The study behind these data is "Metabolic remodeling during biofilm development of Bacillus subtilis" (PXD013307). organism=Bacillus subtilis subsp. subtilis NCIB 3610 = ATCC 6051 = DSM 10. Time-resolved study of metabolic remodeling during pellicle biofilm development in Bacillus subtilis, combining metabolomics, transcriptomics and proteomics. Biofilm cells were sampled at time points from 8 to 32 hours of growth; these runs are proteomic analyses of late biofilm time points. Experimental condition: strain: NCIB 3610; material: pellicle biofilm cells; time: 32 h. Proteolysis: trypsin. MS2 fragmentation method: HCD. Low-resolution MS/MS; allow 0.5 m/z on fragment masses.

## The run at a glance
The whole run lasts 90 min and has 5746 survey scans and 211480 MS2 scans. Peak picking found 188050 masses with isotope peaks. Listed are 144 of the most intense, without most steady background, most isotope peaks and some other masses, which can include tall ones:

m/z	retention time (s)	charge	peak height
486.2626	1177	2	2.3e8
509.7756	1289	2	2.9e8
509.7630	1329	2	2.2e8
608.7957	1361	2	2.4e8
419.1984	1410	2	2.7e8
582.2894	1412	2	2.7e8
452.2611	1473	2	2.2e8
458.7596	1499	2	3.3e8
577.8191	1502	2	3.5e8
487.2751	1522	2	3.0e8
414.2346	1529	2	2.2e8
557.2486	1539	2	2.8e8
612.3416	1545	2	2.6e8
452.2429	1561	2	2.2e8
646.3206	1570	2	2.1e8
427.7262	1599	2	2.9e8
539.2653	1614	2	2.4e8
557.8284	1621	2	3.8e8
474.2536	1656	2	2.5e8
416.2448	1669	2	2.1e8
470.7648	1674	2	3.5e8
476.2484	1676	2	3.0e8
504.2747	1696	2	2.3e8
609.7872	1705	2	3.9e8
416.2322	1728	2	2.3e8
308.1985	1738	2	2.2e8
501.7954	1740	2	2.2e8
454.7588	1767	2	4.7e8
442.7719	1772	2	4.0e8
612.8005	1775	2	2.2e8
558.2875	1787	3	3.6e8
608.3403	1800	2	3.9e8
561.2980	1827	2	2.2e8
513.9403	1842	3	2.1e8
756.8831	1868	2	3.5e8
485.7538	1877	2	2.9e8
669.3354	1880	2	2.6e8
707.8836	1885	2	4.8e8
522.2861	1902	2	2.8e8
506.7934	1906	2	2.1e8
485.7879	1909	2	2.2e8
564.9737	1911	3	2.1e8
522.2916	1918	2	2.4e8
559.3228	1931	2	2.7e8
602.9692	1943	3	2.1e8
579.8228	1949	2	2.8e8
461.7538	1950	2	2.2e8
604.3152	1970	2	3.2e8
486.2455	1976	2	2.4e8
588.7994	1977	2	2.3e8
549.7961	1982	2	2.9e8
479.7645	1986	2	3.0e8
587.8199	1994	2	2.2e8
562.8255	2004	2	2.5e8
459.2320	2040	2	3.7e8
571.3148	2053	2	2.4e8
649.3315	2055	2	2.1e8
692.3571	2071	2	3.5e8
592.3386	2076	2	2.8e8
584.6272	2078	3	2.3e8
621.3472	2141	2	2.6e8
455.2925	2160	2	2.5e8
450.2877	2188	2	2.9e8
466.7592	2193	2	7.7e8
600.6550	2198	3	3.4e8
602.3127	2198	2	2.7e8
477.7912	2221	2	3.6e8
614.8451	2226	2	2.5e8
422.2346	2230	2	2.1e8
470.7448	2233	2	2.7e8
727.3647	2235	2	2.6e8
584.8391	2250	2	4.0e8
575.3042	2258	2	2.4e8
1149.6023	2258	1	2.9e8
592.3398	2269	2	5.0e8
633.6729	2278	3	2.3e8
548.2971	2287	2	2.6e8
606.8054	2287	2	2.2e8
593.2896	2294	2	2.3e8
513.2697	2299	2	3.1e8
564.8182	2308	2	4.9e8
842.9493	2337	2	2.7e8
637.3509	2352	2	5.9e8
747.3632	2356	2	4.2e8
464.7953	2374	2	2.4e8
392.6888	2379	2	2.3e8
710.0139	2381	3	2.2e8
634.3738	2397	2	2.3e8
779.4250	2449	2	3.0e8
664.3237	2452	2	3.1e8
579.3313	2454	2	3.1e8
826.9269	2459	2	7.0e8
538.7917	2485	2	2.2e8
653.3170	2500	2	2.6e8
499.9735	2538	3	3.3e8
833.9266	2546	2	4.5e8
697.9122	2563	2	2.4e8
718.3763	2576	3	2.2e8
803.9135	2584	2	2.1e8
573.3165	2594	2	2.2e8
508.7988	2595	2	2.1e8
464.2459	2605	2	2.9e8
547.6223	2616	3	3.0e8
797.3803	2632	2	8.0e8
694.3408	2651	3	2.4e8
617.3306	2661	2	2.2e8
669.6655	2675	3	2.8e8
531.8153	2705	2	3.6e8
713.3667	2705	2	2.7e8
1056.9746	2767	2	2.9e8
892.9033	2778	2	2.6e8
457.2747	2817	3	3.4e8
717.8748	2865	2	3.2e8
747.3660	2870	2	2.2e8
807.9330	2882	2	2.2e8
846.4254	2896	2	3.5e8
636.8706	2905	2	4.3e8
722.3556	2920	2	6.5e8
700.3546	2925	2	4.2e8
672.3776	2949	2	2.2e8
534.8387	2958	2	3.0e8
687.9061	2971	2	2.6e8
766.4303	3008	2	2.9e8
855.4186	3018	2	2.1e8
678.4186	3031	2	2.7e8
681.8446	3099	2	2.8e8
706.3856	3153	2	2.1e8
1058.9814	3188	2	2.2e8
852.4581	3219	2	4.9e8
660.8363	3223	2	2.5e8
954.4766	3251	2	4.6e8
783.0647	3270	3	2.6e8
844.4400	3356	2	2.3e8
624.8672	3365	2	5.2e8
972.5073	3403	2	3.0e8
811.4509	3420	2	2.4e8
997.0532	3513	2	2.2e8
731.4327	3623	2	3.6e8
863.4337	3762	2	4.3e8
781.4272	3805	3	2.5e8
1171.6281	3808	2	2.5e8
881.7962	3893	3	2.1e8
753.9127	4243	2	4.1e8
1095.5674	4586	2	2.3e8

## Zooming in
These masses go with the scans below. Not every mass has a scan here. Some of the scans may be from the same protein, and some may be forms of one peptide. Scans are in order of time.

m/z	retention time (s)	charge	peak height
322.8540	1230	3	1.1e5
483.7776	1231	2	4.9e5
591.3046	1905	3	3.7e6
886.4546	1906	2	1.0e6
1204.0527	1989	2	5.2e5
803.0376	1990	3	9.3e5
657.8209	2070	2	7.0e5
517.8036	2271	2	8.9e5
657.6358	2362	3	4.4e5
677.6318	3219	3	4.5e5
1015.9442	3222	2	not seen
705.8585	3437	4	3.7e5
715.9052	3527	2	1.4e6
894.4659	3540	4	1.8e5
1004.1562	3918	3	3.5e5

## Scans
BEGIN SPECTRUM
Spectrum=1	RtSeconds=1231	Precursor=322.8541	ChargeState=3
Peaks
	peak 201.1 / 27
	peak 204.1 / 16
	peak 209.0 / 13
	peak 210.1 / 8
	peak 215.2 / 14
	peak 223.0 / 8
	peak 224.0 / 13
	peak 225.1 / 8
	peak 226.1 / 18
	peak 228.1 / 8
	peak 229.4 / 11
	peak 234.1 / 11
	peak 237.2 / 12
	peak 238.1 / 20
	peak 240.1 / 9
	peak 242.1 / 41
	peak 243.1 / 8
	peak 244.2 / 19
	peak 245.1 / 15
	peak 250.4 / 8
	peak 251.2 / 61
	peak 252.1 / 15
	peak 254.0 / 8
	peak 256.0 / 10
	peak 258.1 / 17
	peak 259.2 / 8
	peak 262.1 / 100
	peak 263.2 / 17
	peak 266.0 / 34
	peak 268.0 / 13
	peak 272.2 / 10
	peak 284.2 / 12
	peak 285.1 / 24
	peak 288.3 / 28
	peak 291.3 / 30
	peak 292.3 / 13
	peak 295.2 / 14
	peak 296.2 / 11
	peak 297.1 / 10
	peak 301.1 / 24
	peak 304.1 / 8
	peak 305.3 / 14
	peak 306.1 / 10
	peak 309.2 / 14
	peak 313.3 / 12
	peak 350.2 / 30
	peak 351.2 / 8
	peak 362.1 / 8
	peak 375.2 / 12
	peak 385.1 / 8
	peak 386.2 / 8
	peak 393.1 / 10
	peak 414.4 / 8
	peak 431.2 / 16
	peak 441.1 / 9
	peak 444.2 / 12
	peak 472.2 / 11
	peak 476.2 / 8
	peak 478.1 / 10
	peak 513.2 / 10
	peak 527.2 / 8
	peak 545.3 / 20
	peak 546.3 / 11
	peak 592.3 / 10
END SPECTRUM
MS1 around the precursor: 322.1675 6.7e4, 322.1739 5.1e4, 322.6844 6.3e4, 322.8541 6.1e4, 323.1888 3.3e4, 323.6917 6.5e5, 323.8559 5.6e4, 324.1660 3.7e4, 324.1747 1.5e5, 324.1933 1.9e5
Putative IDs:
1) LHVQNISR	probable
From: Uncharacterized oxidoreductase YrbE (yrbE, O05389)
Peak assignments:
m/z 251.2: b2
m/z 262.1: y2
m/z 309.2: y5²⁺
m/z 350.2: b3
m/z 351.2: b3 isotope
m/z 375.2: y3
m/z 592.3: b5

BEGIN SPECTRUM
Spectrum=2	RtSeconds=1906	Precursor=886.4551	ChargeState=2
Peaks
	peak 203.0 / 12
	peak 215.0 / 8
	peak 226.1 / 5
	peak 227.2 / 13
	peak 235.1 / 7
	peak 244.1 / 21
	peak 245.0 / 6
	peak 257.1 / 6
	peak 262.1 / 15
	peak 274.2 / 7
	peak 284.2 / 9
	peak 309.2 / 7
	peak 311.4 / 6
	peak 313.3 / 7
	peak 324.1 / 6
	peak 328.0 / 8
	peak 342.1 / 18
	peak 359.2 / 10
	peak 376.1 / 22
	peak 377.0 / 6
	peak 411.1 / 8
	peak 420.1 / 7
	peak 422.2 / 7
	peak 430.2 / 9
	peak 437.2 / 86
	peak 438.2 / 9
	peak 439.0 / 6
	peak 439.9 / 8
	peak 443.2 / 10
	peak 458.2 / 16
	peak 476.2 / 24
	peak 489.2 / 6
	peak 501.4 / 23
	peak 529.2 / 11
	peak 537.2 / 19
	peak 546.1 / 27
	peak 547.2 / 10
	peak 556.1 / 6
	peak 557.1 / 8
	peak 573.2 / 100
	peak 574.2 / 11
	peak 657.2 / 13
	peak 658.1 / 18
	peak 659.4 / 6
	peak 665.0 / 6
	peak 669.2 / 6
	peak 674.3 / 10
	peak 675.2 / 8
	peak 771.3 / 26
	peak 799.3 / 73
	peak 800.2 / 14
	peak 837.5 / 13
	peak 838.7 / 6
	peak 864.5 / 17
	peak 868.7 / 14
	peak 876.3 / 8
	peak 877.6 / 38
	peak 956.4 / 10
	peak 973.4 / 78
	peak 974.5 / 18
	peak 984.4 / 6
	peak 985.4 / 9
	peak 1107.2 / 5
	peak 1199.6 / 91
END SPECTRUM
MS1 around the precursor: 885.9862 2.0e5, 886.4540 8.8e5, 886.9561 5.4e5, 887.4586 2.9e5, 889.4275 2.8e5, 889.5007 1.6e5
Putative IDs:
1) ITSRDPEPPNIDYVR	secure
From: Uncharacterized oxidoreductase YrbE (yrbE, O05389)
Peak assignments:
m/z 215.0: b2
m/z 257.1: y2-NH3
m/z 284.2: b3-H2O
m/z 420.1: y3-NH3
m/z 430.2: a4
m/z 437.2: y3
m/z 438.2: y3 isotope
m/z 458.2: b4
m/z 556.1: b5-NH3
m/z 573.2: b5
m/z 574.2: b5 isotope
m/z 771.3: a7
m/z 799.3: b7
m/z 800.2: b7 isotope
m/z 876.3: y7
m/z 877.6: precursor-H2O²⁺
m/z 956.4: y8-NH3
m/z 973.4: y8
m/z 974.5: y8 isotope
m/z 1199.6: y10

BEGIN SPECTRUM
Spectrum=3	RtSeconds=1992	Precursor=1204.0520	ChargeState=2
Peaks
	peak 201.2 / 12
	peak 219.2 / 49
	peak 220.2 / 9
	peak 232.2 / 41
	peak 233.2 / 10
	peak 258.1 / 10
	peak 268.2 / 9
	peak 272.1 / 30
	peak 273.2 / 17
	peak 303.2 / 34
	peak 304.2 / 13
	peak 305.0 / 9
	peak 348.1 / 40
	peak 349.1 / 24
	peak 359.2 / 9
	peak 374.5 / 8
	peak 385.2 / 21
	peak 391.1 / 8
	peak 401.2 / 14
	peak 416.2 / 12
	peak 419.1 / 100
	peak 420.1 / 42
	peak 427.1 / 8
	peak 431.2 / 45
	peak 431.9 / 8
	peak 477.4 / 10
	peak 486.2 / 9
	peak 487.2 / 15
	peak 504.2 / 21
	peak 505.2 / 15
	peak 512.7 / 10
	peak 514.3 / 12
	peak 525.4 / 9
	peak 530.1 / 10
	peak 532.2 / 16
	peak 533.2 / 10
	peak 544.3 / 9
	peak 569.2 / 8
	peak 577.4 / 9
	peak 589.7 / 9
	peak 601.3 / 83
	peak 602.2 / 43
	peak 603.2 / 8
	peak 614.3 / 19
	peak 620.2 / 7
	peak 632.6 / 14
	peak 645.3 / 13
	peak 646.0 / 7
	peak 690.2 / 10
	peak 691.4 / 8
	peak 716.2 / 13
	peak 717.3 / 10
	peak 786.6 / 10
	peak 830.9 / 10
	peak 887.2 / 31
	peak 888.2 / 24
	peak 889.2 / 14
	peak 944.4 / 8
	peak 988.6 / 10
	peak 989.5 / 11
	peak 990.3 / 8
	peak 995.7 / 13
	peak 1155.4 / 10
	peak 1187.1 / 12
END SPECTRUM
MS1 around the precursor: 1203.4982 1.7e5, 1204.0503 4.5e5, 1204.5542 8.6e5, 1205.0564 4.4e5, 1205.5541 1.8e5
Putative IDs:
1) FAEAIGTNQETPC(cam)TGNDGLQAGR	secure
From: Uncharacterized oxidoreductase YrbE (yrbE, O05389)
Peak assignments:
m/z 201.2: b2-H2O
m/z 219.2: b2
m/z 232.2: y2
m/z 303.2: y3
m/z 348.1: b3
m/z 391.1: a4
m/z 401.2: b4-H2O
m/z 419.1: b4
m/z 431.2: y4
m/z 504.2: a5
m/z 514.3: b5-H2O
m/z 532.2: b5
m/z 544.3: y5
m/z 601.3: y6
m/z 602.2: y6 isotope
m/z 690.2: b7
m/z 716.2: y7
m/z 887.2: y9
m/z 988.6: y10

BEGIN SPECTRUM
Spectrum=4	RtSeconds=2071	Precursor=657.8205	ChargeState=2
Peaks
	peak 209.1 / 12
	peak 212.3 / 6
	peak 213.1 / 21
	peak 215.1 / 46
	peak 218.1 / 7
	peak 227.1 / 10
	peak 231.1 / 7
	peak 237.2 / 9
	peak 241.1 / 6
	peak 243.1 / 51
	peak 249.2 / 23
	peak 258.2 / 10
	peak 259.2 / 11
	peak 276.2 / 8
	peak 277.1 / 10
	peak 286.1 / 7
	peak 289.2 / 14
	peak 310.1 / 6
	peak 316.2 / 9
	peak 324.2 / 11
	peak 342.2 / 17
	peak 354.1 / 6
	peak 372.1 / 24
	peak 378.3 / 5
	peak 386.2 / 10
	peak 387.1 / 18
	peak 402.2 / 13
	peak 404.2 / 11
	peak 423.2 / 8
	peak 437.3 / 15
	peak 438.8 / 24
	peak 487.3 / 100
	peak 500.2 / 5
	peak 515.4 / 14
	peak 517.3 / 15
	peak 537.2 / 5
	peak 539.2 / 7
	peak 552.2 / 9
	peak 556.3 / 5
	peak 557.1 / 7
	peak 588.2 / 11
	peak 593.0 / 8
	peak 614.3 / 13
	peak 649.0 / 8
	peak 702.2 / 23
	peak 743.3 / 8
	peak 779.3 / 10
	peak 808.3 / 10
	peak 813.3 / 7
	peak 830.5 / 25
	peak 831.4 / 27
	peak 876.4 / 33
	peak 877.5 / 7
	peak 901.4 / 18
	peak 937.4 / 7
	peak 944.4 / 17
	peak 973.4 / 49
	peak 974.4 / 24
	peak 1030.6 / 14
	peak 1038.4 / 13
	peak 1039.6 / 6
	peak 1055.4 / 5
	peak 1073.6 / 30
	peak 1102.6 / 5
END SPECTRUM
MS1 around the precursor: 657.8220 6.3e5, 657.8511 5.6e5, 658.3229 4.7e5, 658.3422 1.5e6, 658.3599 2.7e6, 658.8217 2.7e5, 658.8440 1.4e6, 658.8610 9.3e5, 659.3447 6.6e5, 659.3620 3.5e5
Relative to scan 2, the neutral mass is about 457.27 Da lighter. The peaks in common include that scan's y3, y7 and y8. Moved by the same mass: that scan's b7 to 342.2 (b3 here).
Putative IDs:
1) DPEPPNIDYVR	secure
From: Uncharacterized oxidoreductase YrbE (yrbE, O05389)
Peak assignments:
m/z 213.1: b2
m/z 324.2: b3-H2O
m/z 342.2: b3
m/z 437.3: y3
m/z 438.8: y7²⁺
m/z 487.3: y8²⁺
m/z 552.2: y4
m/z 649.0: precursor-H2O²⁺
m/z 779.3: y6
m/z 876.4: y7
m/z 877.5: y7 isotope
m/z 973.4: y8
m/z 974.4: y8 isotope
m/z 1102.6: y9

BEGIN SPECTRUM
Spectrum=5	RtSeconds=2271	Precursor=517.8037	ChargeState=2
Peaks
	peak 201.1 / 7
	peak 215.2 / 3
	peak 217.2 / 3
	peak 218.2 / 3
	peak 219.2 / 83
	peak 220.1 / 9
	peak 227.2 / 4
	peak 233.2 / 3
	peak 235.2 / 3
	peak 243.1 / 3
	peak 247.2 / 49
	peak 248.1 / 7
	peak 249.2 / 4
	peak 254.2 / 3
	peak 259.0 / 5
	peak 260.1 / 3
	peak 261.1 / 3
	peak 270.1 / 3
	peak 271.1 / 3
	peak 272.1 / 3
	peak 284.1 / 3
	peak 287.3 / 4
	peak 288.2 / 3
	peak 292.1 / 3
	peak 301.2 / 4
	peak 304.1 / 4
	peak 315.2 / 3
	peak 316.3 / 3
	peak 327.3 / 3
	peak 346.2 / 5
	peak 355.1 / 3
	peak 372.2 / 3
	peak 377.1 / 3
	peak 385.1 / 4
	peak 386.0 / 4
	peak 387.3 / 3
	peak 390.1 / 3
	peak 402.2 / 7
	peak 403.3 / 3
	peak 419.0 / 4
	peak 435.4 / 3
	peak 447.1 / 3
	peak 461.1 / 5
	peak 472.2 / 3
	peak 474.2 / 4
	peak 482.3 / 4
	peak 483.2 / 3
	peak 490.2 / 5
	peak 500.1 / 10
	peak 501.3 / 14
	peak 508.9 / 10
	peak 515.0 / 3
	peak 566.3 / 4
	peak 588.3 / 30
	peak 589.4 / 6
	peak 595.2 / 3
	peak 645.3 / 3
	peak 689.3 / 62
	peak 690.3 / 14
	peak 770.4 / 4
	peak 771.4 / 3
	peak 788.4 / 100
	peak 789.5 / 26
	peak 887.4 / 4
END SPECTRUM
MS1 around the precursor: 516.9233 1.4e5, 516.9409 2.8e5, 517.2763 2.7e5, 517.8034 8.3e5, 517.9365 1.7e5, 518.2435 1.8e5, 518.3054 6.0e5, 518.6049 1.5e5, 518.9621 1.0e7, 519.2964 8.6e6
Putative IDs:
1) FVVTSVNIR	secure
From: HTH-type transcriptional regulator GmuR (gmuR, O05509)
Peak assignments:
m/z 219.2: a2
m/z 247.2: b2
m/z 270.1: y2-H2O
m/z 288.2: y2
m/z 346.2: b3
m/z 402.2: y3
m/z 447.1: b4
m/z 501.3: y4
m/z 508.9: precursor-H2O²⁺
m/z 588.3: y5
m/z 589.4: y5 isotope
m/z 689.3: y6
m/z 690.3: y6 isotope
m/z 770.4: y7-H2O
m/z 788.4: y7
m/z 789.5: y7 isotope
m/z 887.4: y8

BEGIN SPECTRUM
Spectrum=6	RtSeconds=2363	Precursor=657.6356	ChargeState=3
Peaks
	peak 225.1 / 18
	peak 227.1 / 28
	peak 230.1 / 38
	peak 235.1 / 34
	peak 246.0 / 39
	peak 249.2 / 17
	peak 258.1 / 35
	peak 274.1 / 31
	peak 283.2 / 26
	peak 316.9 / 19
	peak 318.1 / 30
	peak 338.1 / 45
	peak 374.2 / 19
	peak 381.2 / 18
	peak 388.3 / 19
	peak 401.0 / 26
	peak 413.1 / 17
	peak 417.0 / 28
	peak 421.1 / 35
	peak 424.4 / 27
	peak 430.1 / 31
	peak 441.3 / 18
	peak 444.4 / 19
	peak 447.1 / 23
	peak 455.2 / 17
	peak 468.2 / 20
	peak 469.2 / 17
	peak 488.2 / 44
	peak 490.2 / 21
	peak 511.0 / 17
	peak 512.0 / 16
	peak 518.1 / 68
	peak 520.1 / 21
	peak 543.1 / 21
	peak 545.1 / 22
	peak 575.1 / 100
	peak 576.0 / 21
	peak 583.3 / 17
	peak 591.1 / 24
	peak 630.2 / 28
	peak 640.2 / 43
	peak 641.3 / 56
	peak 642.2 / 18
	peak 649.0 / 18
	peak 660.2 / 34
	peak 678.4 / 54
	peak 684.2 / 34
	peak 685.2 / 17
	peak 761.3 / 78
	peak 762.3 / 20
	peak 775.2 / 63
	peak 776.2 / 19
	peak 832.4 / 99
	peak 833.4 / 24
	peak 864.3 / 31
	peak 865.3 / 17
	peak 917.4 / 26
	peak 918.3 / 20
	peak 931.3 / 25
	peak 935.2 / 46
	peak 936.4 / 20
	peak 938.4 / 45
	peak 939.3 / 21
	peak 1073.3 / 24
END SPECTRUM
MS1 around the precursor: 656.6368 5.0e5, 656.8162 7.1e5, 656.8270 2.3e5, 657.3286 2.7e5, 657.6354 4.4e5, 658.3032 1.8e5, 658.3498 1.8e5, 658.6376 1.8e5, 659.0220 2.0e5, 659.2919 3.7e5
Putative IDs:
1) SWADSHQIEYITSDYR	probable
From: Uncharacterized oxidoreductase YrbE (yrbE, O05389)
Peak assignments:
m/z 227.1: y3²⁺
m/z 246.0: a2
m/z 274.1: b2
m/z 338.1: y2
m/z 543.1: y13³⁺
m/z 641.3: y5
m/z 642.2: y5 isotope
m/z 684.2: b6
m/z 685.2: b6 isotope
m/z 917.4: y7
m/z 918.3: y7 isotope

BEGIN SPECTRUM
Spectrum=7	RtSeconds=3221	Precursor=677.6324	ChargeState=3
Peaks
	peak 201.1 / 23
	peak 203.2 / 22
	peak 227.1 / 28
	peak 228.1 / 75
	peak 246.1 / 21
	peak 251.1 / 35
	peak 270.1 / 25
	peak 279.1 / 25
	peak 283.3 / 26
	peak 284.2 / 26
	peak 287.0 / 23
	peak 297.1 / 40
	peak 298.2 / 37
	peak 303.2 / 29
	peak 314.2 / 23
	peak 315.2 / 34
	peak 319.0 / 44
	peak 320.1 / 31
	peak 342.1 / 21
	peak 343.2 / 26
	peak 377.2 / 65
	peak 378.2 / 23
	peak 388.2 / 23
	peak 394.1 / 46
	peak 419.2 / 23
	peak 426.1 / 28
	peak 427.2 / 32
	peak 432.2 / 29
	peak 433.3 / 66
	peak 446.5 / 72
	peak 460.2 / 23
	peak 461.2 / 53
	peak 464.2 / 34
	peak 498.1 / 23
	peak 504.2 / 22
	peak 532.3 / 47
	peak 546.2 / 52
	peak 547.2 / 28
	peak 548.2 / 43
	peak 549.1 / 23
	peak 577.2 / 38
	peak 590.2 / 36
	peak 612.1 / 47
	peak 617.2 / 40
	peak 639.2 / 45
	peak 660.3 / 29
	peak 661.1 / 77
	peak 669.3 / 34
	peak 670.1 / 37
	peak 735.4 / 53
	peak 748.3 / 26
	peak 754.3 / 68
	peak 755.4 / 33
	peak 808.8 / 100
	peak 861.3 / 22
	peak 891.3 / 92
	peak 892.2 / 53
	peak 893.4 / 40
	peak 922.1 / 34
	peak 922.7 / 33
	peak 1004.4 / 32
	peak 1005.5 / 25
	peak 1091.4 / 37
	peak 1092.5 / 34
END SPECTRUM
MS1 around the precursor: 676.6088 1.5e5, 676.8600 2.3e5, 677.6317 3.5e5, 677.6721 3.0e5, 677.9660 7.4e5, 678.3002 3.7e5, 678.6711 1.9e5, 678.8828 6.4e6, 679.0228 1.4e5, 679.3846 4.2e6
Putative IDs:
1) TSGGLFMDMSIHDFDMAR	secure
From: Uncharacterized oxidoreductase YrbE (yrbE, O05389)
Peak assignments:
m/z 246.1: y2
m/z 303.2: b4
m/z 377.2: y3
m/z 378.2: y3 isotope
m/z 388.2: a5
m/z 546.2: y9²⁺
m/z 577.2: y14³⁺
m/z 612.1: y10²⁺
m/z 639.2: y5
m/z 660.3: y11-H2O²⁺
m/z 669.3: y11²⁺
m/z 754.3: y6
m/z 755.4: y6 isotope
m/z 808.8: y13²⁺
m/z 891.3: y7
m/z 892.2: y7 isotope
m/z 922.1: y16²⁺
m/z 1004.4: y8
m/z 1005.5: y8 isotope
m/z 1091.4: y9

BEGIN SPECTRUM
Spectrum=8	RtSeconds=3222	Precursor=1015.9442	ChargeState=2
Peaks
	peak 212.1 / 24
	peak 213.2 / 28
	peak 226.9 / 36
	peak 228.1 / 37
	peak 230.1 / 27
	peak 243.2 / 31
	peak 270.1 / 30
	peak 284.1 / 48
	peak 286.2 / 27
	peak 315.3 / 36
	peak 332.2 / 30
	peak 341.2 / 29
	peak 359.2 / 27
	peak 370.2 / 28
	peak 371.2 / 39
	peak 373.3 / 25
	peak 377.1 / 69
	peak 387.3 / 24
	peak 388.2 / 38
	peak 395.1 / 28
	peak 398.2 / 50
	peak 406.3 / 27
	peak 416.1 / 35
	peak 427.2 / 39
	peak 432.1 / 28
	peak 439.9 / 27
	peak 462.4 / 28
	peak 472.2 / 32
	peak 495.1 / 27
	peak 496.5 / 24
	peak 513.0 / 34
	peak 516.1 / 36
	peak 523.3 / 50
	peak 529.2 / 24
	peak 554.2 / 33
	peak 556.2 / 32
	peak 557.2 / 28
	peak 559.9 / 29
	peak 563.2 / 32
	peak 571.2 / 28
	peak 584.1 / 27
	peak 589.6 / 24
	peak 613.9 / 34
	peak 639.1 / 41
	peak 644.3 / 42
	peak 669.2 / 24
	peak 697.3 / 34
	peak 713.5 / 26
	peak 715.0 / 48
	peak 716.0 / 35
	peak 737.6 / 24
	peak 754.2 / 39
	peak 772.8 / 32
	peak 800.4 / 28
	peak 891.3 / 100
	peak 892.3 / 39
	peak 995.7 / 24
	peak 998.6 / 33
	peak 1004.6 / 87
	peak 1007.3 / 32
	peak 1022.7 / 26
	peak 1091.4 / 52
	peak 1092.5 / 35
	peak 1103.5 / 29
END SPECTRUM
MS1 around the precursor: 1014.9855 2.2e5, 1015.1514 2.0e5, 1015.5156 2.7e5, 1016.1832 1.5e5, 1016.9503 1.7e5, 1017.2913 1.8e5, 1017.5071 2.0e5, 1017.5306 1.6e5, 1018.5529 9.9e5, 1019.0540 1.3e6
Same neutral mass as scan 7, at another charge and at about the same time. Shared peaks include scan 7's y3, y5, y6, y7, y9 and y11²⁺.
Putative IDs:
1) TSGGLFMDMSIHDFDMAR	secure
From: Uncharacterized oxidoreductase YrbE (yrbE, O05389)
Peak assignments:
m/z 359.2: y3-H2O
m/z 377.1: y3
m/z 416.1: b5
m/z 563.2: b6
m/z 639.1: y5
m/z 669.2: y11²⁺
m/z 754.2: y6
m/z 891.3: y7
m/z 892.3: y7 isotope
m/z 1091.4: y9
m/z 1092.5: y9 isotope

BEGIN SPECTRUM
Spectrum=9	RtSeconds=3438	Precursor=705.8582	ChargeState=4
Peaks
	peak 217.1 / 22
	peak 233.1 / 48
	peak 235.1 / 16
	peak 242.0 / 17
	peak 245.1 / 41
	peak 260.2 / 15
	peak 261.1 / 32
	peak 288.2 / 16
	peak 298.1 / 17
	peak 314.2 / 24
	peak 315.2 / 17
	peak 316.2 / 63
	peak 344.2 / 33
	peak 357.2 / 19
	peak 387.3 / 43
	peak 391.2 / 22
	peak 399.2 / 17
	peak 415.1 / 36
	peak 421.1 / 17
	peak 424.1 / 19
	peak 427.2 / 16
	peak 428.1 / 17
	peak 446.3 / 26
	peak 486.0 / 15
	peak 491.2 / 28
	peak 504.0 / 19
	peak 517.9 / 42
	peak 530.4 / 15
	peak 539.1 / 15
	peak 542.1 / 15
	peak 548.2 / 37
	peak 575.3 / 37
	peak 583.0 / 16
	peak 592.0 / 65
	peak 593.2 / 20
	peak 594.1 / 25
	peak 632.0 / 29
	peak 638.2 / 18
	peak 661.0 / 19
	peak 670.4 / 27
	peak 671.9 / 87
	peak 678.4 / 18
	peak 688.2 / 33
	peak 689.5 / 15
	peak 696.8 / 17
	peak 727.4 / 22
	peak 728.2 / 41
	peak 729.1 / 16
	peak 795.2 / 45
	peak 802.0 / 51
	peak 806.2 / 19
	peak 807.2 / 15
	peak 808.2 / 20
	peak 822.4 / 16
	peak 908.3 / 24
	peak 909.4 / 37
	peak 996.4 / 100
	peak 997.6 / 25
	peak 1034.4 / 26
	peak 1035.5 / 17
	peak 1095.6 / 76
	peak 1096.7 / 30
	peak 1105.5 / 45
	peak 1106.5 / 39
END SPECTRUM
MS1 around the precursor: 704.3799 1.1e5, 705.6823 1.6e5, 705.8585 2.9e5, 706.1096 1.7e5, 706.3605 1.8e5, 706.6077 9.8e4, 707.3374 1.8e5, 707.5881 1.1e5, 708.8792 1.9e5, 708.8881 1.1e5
Putative IDs:
1) DLLHDPDIDAIFIC(cam)SPTAVHAQMIK	secure
From: Uncharacterized oxidoreductase YrbE (yrbE, O05389)
Peak assignments:
m/z 260.2: y2
m/z 314.2: a3
m/z 391.2: y3
m/z 486.0: y13³⁺
m/z 517.9: b9²⁺
m/z 592.0: y11²⁺
m/z 594.1: b5
m/z 671.9: y12²⁺
m/z 727.4: y6
m/z 728.2: y13²⁺
m/z 802.0: y14²⁺
m/z 806.2: b7
m/z 1034.4: b9
m/z 1035.5: b9 isotope
m/z 1095.6: y10
m/z 1096.7: y10 isotope
m/z 1105.5: b10
m/z 1106.5: b10 isotope

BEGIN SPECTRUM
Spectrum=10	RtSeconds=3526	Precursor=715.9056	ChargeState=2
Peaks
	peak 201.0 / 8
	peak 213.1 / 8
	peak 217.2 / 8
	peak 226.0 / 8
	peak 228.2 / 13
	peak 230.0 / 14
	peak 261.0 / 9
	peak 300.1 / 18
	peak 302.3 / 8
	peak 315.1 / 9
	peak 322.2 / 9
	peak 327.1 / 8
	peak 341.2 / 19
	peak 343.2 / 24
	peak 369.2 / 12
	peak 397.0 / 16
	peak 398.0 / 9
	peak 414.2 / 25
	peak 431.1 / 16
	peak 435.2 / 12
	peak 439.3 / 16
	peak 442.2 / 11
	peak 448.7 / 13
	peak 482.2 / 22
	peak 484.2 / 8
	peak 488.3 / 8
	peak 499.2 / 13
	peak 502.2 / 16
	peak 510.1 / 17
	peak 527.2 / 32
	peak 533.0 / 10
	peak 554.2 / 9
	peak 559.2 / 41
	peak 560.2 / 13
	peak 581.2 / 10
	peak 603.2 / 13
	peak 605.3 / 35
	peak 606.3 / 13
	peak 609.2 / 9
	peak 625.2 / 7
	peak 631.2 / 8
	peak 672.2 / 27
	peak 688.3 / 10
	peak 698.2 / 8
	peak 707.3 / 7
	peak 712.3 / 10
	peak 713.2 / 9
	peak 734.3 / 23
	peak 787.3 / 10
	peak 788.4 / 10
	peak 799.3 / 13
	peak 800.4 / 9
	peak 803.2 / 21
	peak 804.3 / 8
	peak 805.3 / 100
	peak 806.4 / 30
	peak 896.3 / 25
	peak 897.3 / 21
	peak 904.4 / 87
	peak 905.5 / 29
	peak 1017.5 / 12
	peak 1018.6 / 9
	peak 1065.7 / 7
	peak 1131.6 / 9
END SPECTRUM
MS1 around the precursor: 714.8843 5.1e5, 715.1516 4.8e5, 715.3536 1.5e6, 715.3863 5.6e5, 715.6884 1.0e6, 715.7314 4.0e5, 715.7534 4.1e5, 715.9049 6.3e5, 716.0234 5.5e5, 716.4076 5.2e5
Putative IDs:
1) ALDNLVAEGLLFR	secure
From: HTH-type transcriptional regulator GmuR (gmuR, O05509)
Peak assignments:
m/z 300.1: b3
m/z 322.2: y2
m/z 397.0: b4-NH3
m/z 414.2: b4
m/z 435.2: y3
m/z 499.2: a5
m/z 510.1: b5-NH3
m/z 527.2: b5
m/z 605.3: y5
m/z 606.3: y5 isotope
m/z 609.2: b6-NH3
m/z 734.3: y6
m/z 787.3: y7-H2O
m/z 805.3: y7
m/z 806.4: y7 isotope
m/z 904.4: y8
m/z 905.5: y8 isotope
m/z 1017.5: y9
m/z 1018.6: y9 isotope
m/z 1131.6: y10

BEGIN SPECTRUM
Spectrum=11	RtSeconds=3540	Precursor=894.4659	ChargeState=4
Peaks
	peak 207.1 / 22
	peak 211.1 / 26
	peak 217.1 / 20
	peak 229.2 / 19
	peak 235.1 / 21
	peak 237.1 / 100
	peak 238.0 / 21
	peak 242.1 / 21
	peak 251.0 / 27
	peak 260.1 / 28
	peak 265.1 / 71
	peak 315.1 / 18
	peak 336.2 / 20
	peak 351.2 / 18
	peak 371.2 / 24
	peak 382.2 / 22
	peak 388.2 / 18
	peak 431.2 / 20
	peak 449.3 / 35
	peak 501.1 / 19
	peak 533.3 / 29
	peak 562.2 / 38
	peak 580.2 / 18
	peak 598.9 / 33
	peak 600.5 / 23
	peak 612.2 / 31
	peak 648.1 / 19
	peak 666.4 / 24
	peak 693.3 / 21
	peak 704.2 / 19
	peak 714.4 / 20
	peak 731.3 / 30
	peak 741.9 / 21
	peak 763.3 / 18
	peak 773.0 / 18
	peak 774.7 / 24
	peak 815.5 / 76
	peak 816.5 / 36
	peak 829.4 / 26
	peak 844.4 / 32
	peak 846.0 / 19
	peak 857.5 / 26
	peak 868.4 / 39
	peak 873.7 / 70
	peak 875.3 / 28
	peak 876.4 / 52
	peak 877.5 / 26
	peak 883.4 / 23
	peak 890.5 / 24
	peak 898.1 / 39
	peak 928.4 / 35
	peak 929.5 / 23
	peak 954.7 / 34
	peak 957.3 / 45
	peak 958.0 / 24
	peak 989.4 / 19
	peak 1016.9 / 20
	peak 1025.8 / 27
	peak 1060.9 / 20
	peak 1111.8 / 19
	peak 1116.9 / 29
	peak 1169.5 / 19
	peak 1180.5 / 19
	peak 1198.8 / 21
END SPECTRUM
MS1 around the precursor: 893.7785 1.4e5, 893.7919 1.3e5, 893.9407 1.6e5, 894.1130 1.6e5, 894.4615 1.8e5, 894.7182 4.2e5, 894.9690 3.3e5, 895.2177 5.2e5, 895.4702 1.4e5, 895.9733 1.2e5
Putative IDs:
1) TYMPTHLIPGINDDVLHDSIYNHITNVLQLK	secure
From: HTH-type transcriptional regulator GmuR (gmuR, O05509)
Peak assignments:
m/z 237.1: a2
m/z 260.1: y2
m/z 265.1: b2
m/z 371.2: y3-NH3
m/z 388.2: y3
m/z 533.3: y9²⁺
m/z 598.9: y15³⁺
m/z 600.5: y5
m/z 714.4: y6
m/z 731.3: b6
m/z 815.5: y7
m/z 816.5: y7 isotope
m/z 829.4: y14²⁺
m/z 844.4: b7
m/z 873.7: y23³⁺
m/z 898.1: y15²⁺
m/z 928.4: y8
m/z 954.7: y16²⁺
m/z 1016.9: b18²⁺
m/z 1025.8: b27³⁺
m/z 1116.9: b20²⁺
m/z 1198.8: b21²⁺

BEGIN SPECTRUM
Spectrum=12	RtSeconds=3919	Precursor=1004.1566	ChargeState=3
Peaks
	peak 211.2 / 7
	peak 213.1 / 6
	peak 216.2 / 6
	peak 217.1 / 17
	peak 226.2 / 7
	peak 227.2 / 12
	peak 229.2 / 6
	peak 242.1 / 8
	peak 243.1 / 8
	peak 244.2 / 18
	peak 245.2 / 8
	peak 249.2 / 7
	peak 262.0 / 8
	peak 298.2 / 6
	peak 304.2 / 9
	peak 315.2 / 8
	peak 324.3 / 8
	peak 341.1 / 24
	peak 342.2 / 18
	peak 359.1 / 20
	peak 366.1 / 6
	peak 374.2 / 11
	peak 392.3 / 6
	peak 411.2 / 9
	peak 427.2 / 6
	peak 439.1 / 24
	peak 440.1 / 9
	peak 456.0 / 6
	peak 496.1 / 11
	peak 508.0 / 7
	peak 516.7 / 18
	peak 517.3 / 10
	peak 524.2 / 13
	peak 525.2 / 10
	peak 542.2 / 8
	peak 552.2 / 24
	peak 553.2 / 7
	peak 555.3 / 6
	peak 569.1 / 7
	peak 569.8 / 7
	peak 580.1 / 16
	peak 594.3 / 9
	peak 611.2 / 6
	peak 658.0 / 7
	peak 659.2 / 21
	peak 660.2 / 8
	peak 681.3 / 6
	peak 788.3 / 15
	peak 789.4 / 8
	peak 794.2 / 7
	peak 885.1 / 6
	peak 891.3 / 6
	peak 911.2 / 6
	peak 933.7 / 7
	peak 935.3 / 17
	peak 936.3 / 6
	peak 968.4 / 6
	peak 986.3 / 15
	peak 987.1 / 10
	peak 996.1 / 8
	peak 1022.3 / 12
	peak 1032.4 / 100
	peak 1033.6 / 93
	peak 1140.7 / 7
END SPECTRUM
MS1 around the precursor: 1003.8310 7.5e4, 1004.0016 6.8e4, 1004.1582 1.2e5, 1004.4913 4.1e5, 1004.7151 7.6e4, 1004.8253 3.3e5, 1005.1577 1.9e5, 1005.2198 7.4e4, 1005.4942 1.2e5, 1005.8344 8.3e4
Putative IDs:
1) QDDPILEVEHVGFLDTGIPFEYSFSR	probable
From: HTH-type transcriptional regulator GmuR (gmuR, O05509)
Peak assignments:
m/z 262.0: y2
m/z 359.1: b3
m/z 439.1: b4-NH3
m/z 440.1: b4-NH3 isotope
m/z 456.0: b4
m/z 496.1: y4
m/z 516.7: y8²⁺
m/z 552.2: b5-NH3
m/z 553.2: b5-NH3 isotope
m/z 569.1: b5
m/z 659.2: y5
m/z 660.2: y5 isotope
m/z 788.3: y6
m/z 789.4: y6 isotope
m/z 794.2: b7-NH3
m/z 935.3: y7
m/z 936.3: y7 isotope
m/z 986.3: y17²⁺
m/z 1022.3: b9-NH3
m/z 1032.4: y8

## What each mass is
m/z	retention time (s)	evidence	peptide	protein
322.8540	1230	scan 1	LHVQNISR	yrbE
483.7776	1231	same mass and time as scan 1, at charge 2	LHVQNISR	yrbE
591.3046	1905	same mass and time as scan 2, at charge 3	ITSRDPEPPNIDYVR	yrbE
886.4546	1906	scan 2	ITSRDPEPPNIDYVR	yrbE
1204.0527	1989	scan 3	FAEAIGTNQETPC(cam)TGNDGLQAGR	yrbE
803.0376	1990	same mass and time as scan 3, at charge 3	FAEAIGTNQETPC(cam)TGNDGLQAGR	yrbE
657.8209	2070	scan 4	DPEPPNIDYVR	yrbE
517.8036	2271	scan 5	FVVTSVNIR	gmuR
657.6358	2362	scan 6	SWADSHQIEYITSDYR	yrbE
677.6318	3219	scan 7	TSGGLFMDMSIHDFDMAR	yrbE
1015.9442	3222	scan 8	TSGGLFMDMSIHDFDMAR	yrbE
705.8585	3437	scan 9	DLLHDPDIDAIFIC(cam)SPTAVHAQMIK	yrbE
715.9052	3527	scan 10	ALDNLVAEGLLFR	gmuR
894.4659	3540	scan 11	TYMPTHLIPGINDDVLHDSIYNHITNVLQLK	gmuR
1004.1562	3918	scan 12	QDDPILEVEHVGFLDTGIPFEYSFSR	gmuR

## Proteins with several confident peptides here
- Scans 1, 2, 3, 4, 6, 7, 8 and 9: 7 peptides of Uncharacterized oxidoreductase YrbE (yrbE, O05389). These scans cover residues 18-25, 44-84, 152-184 and 294-316 of its 341 residues.
- Scans 5, 10, 11 and 12: 4 peptides of HTH-type transcriptional regulator GmuR (gmuR, O05509). These scans cover residues 46-58, 142-172, 197-222 and 228-236 of its 237 residues.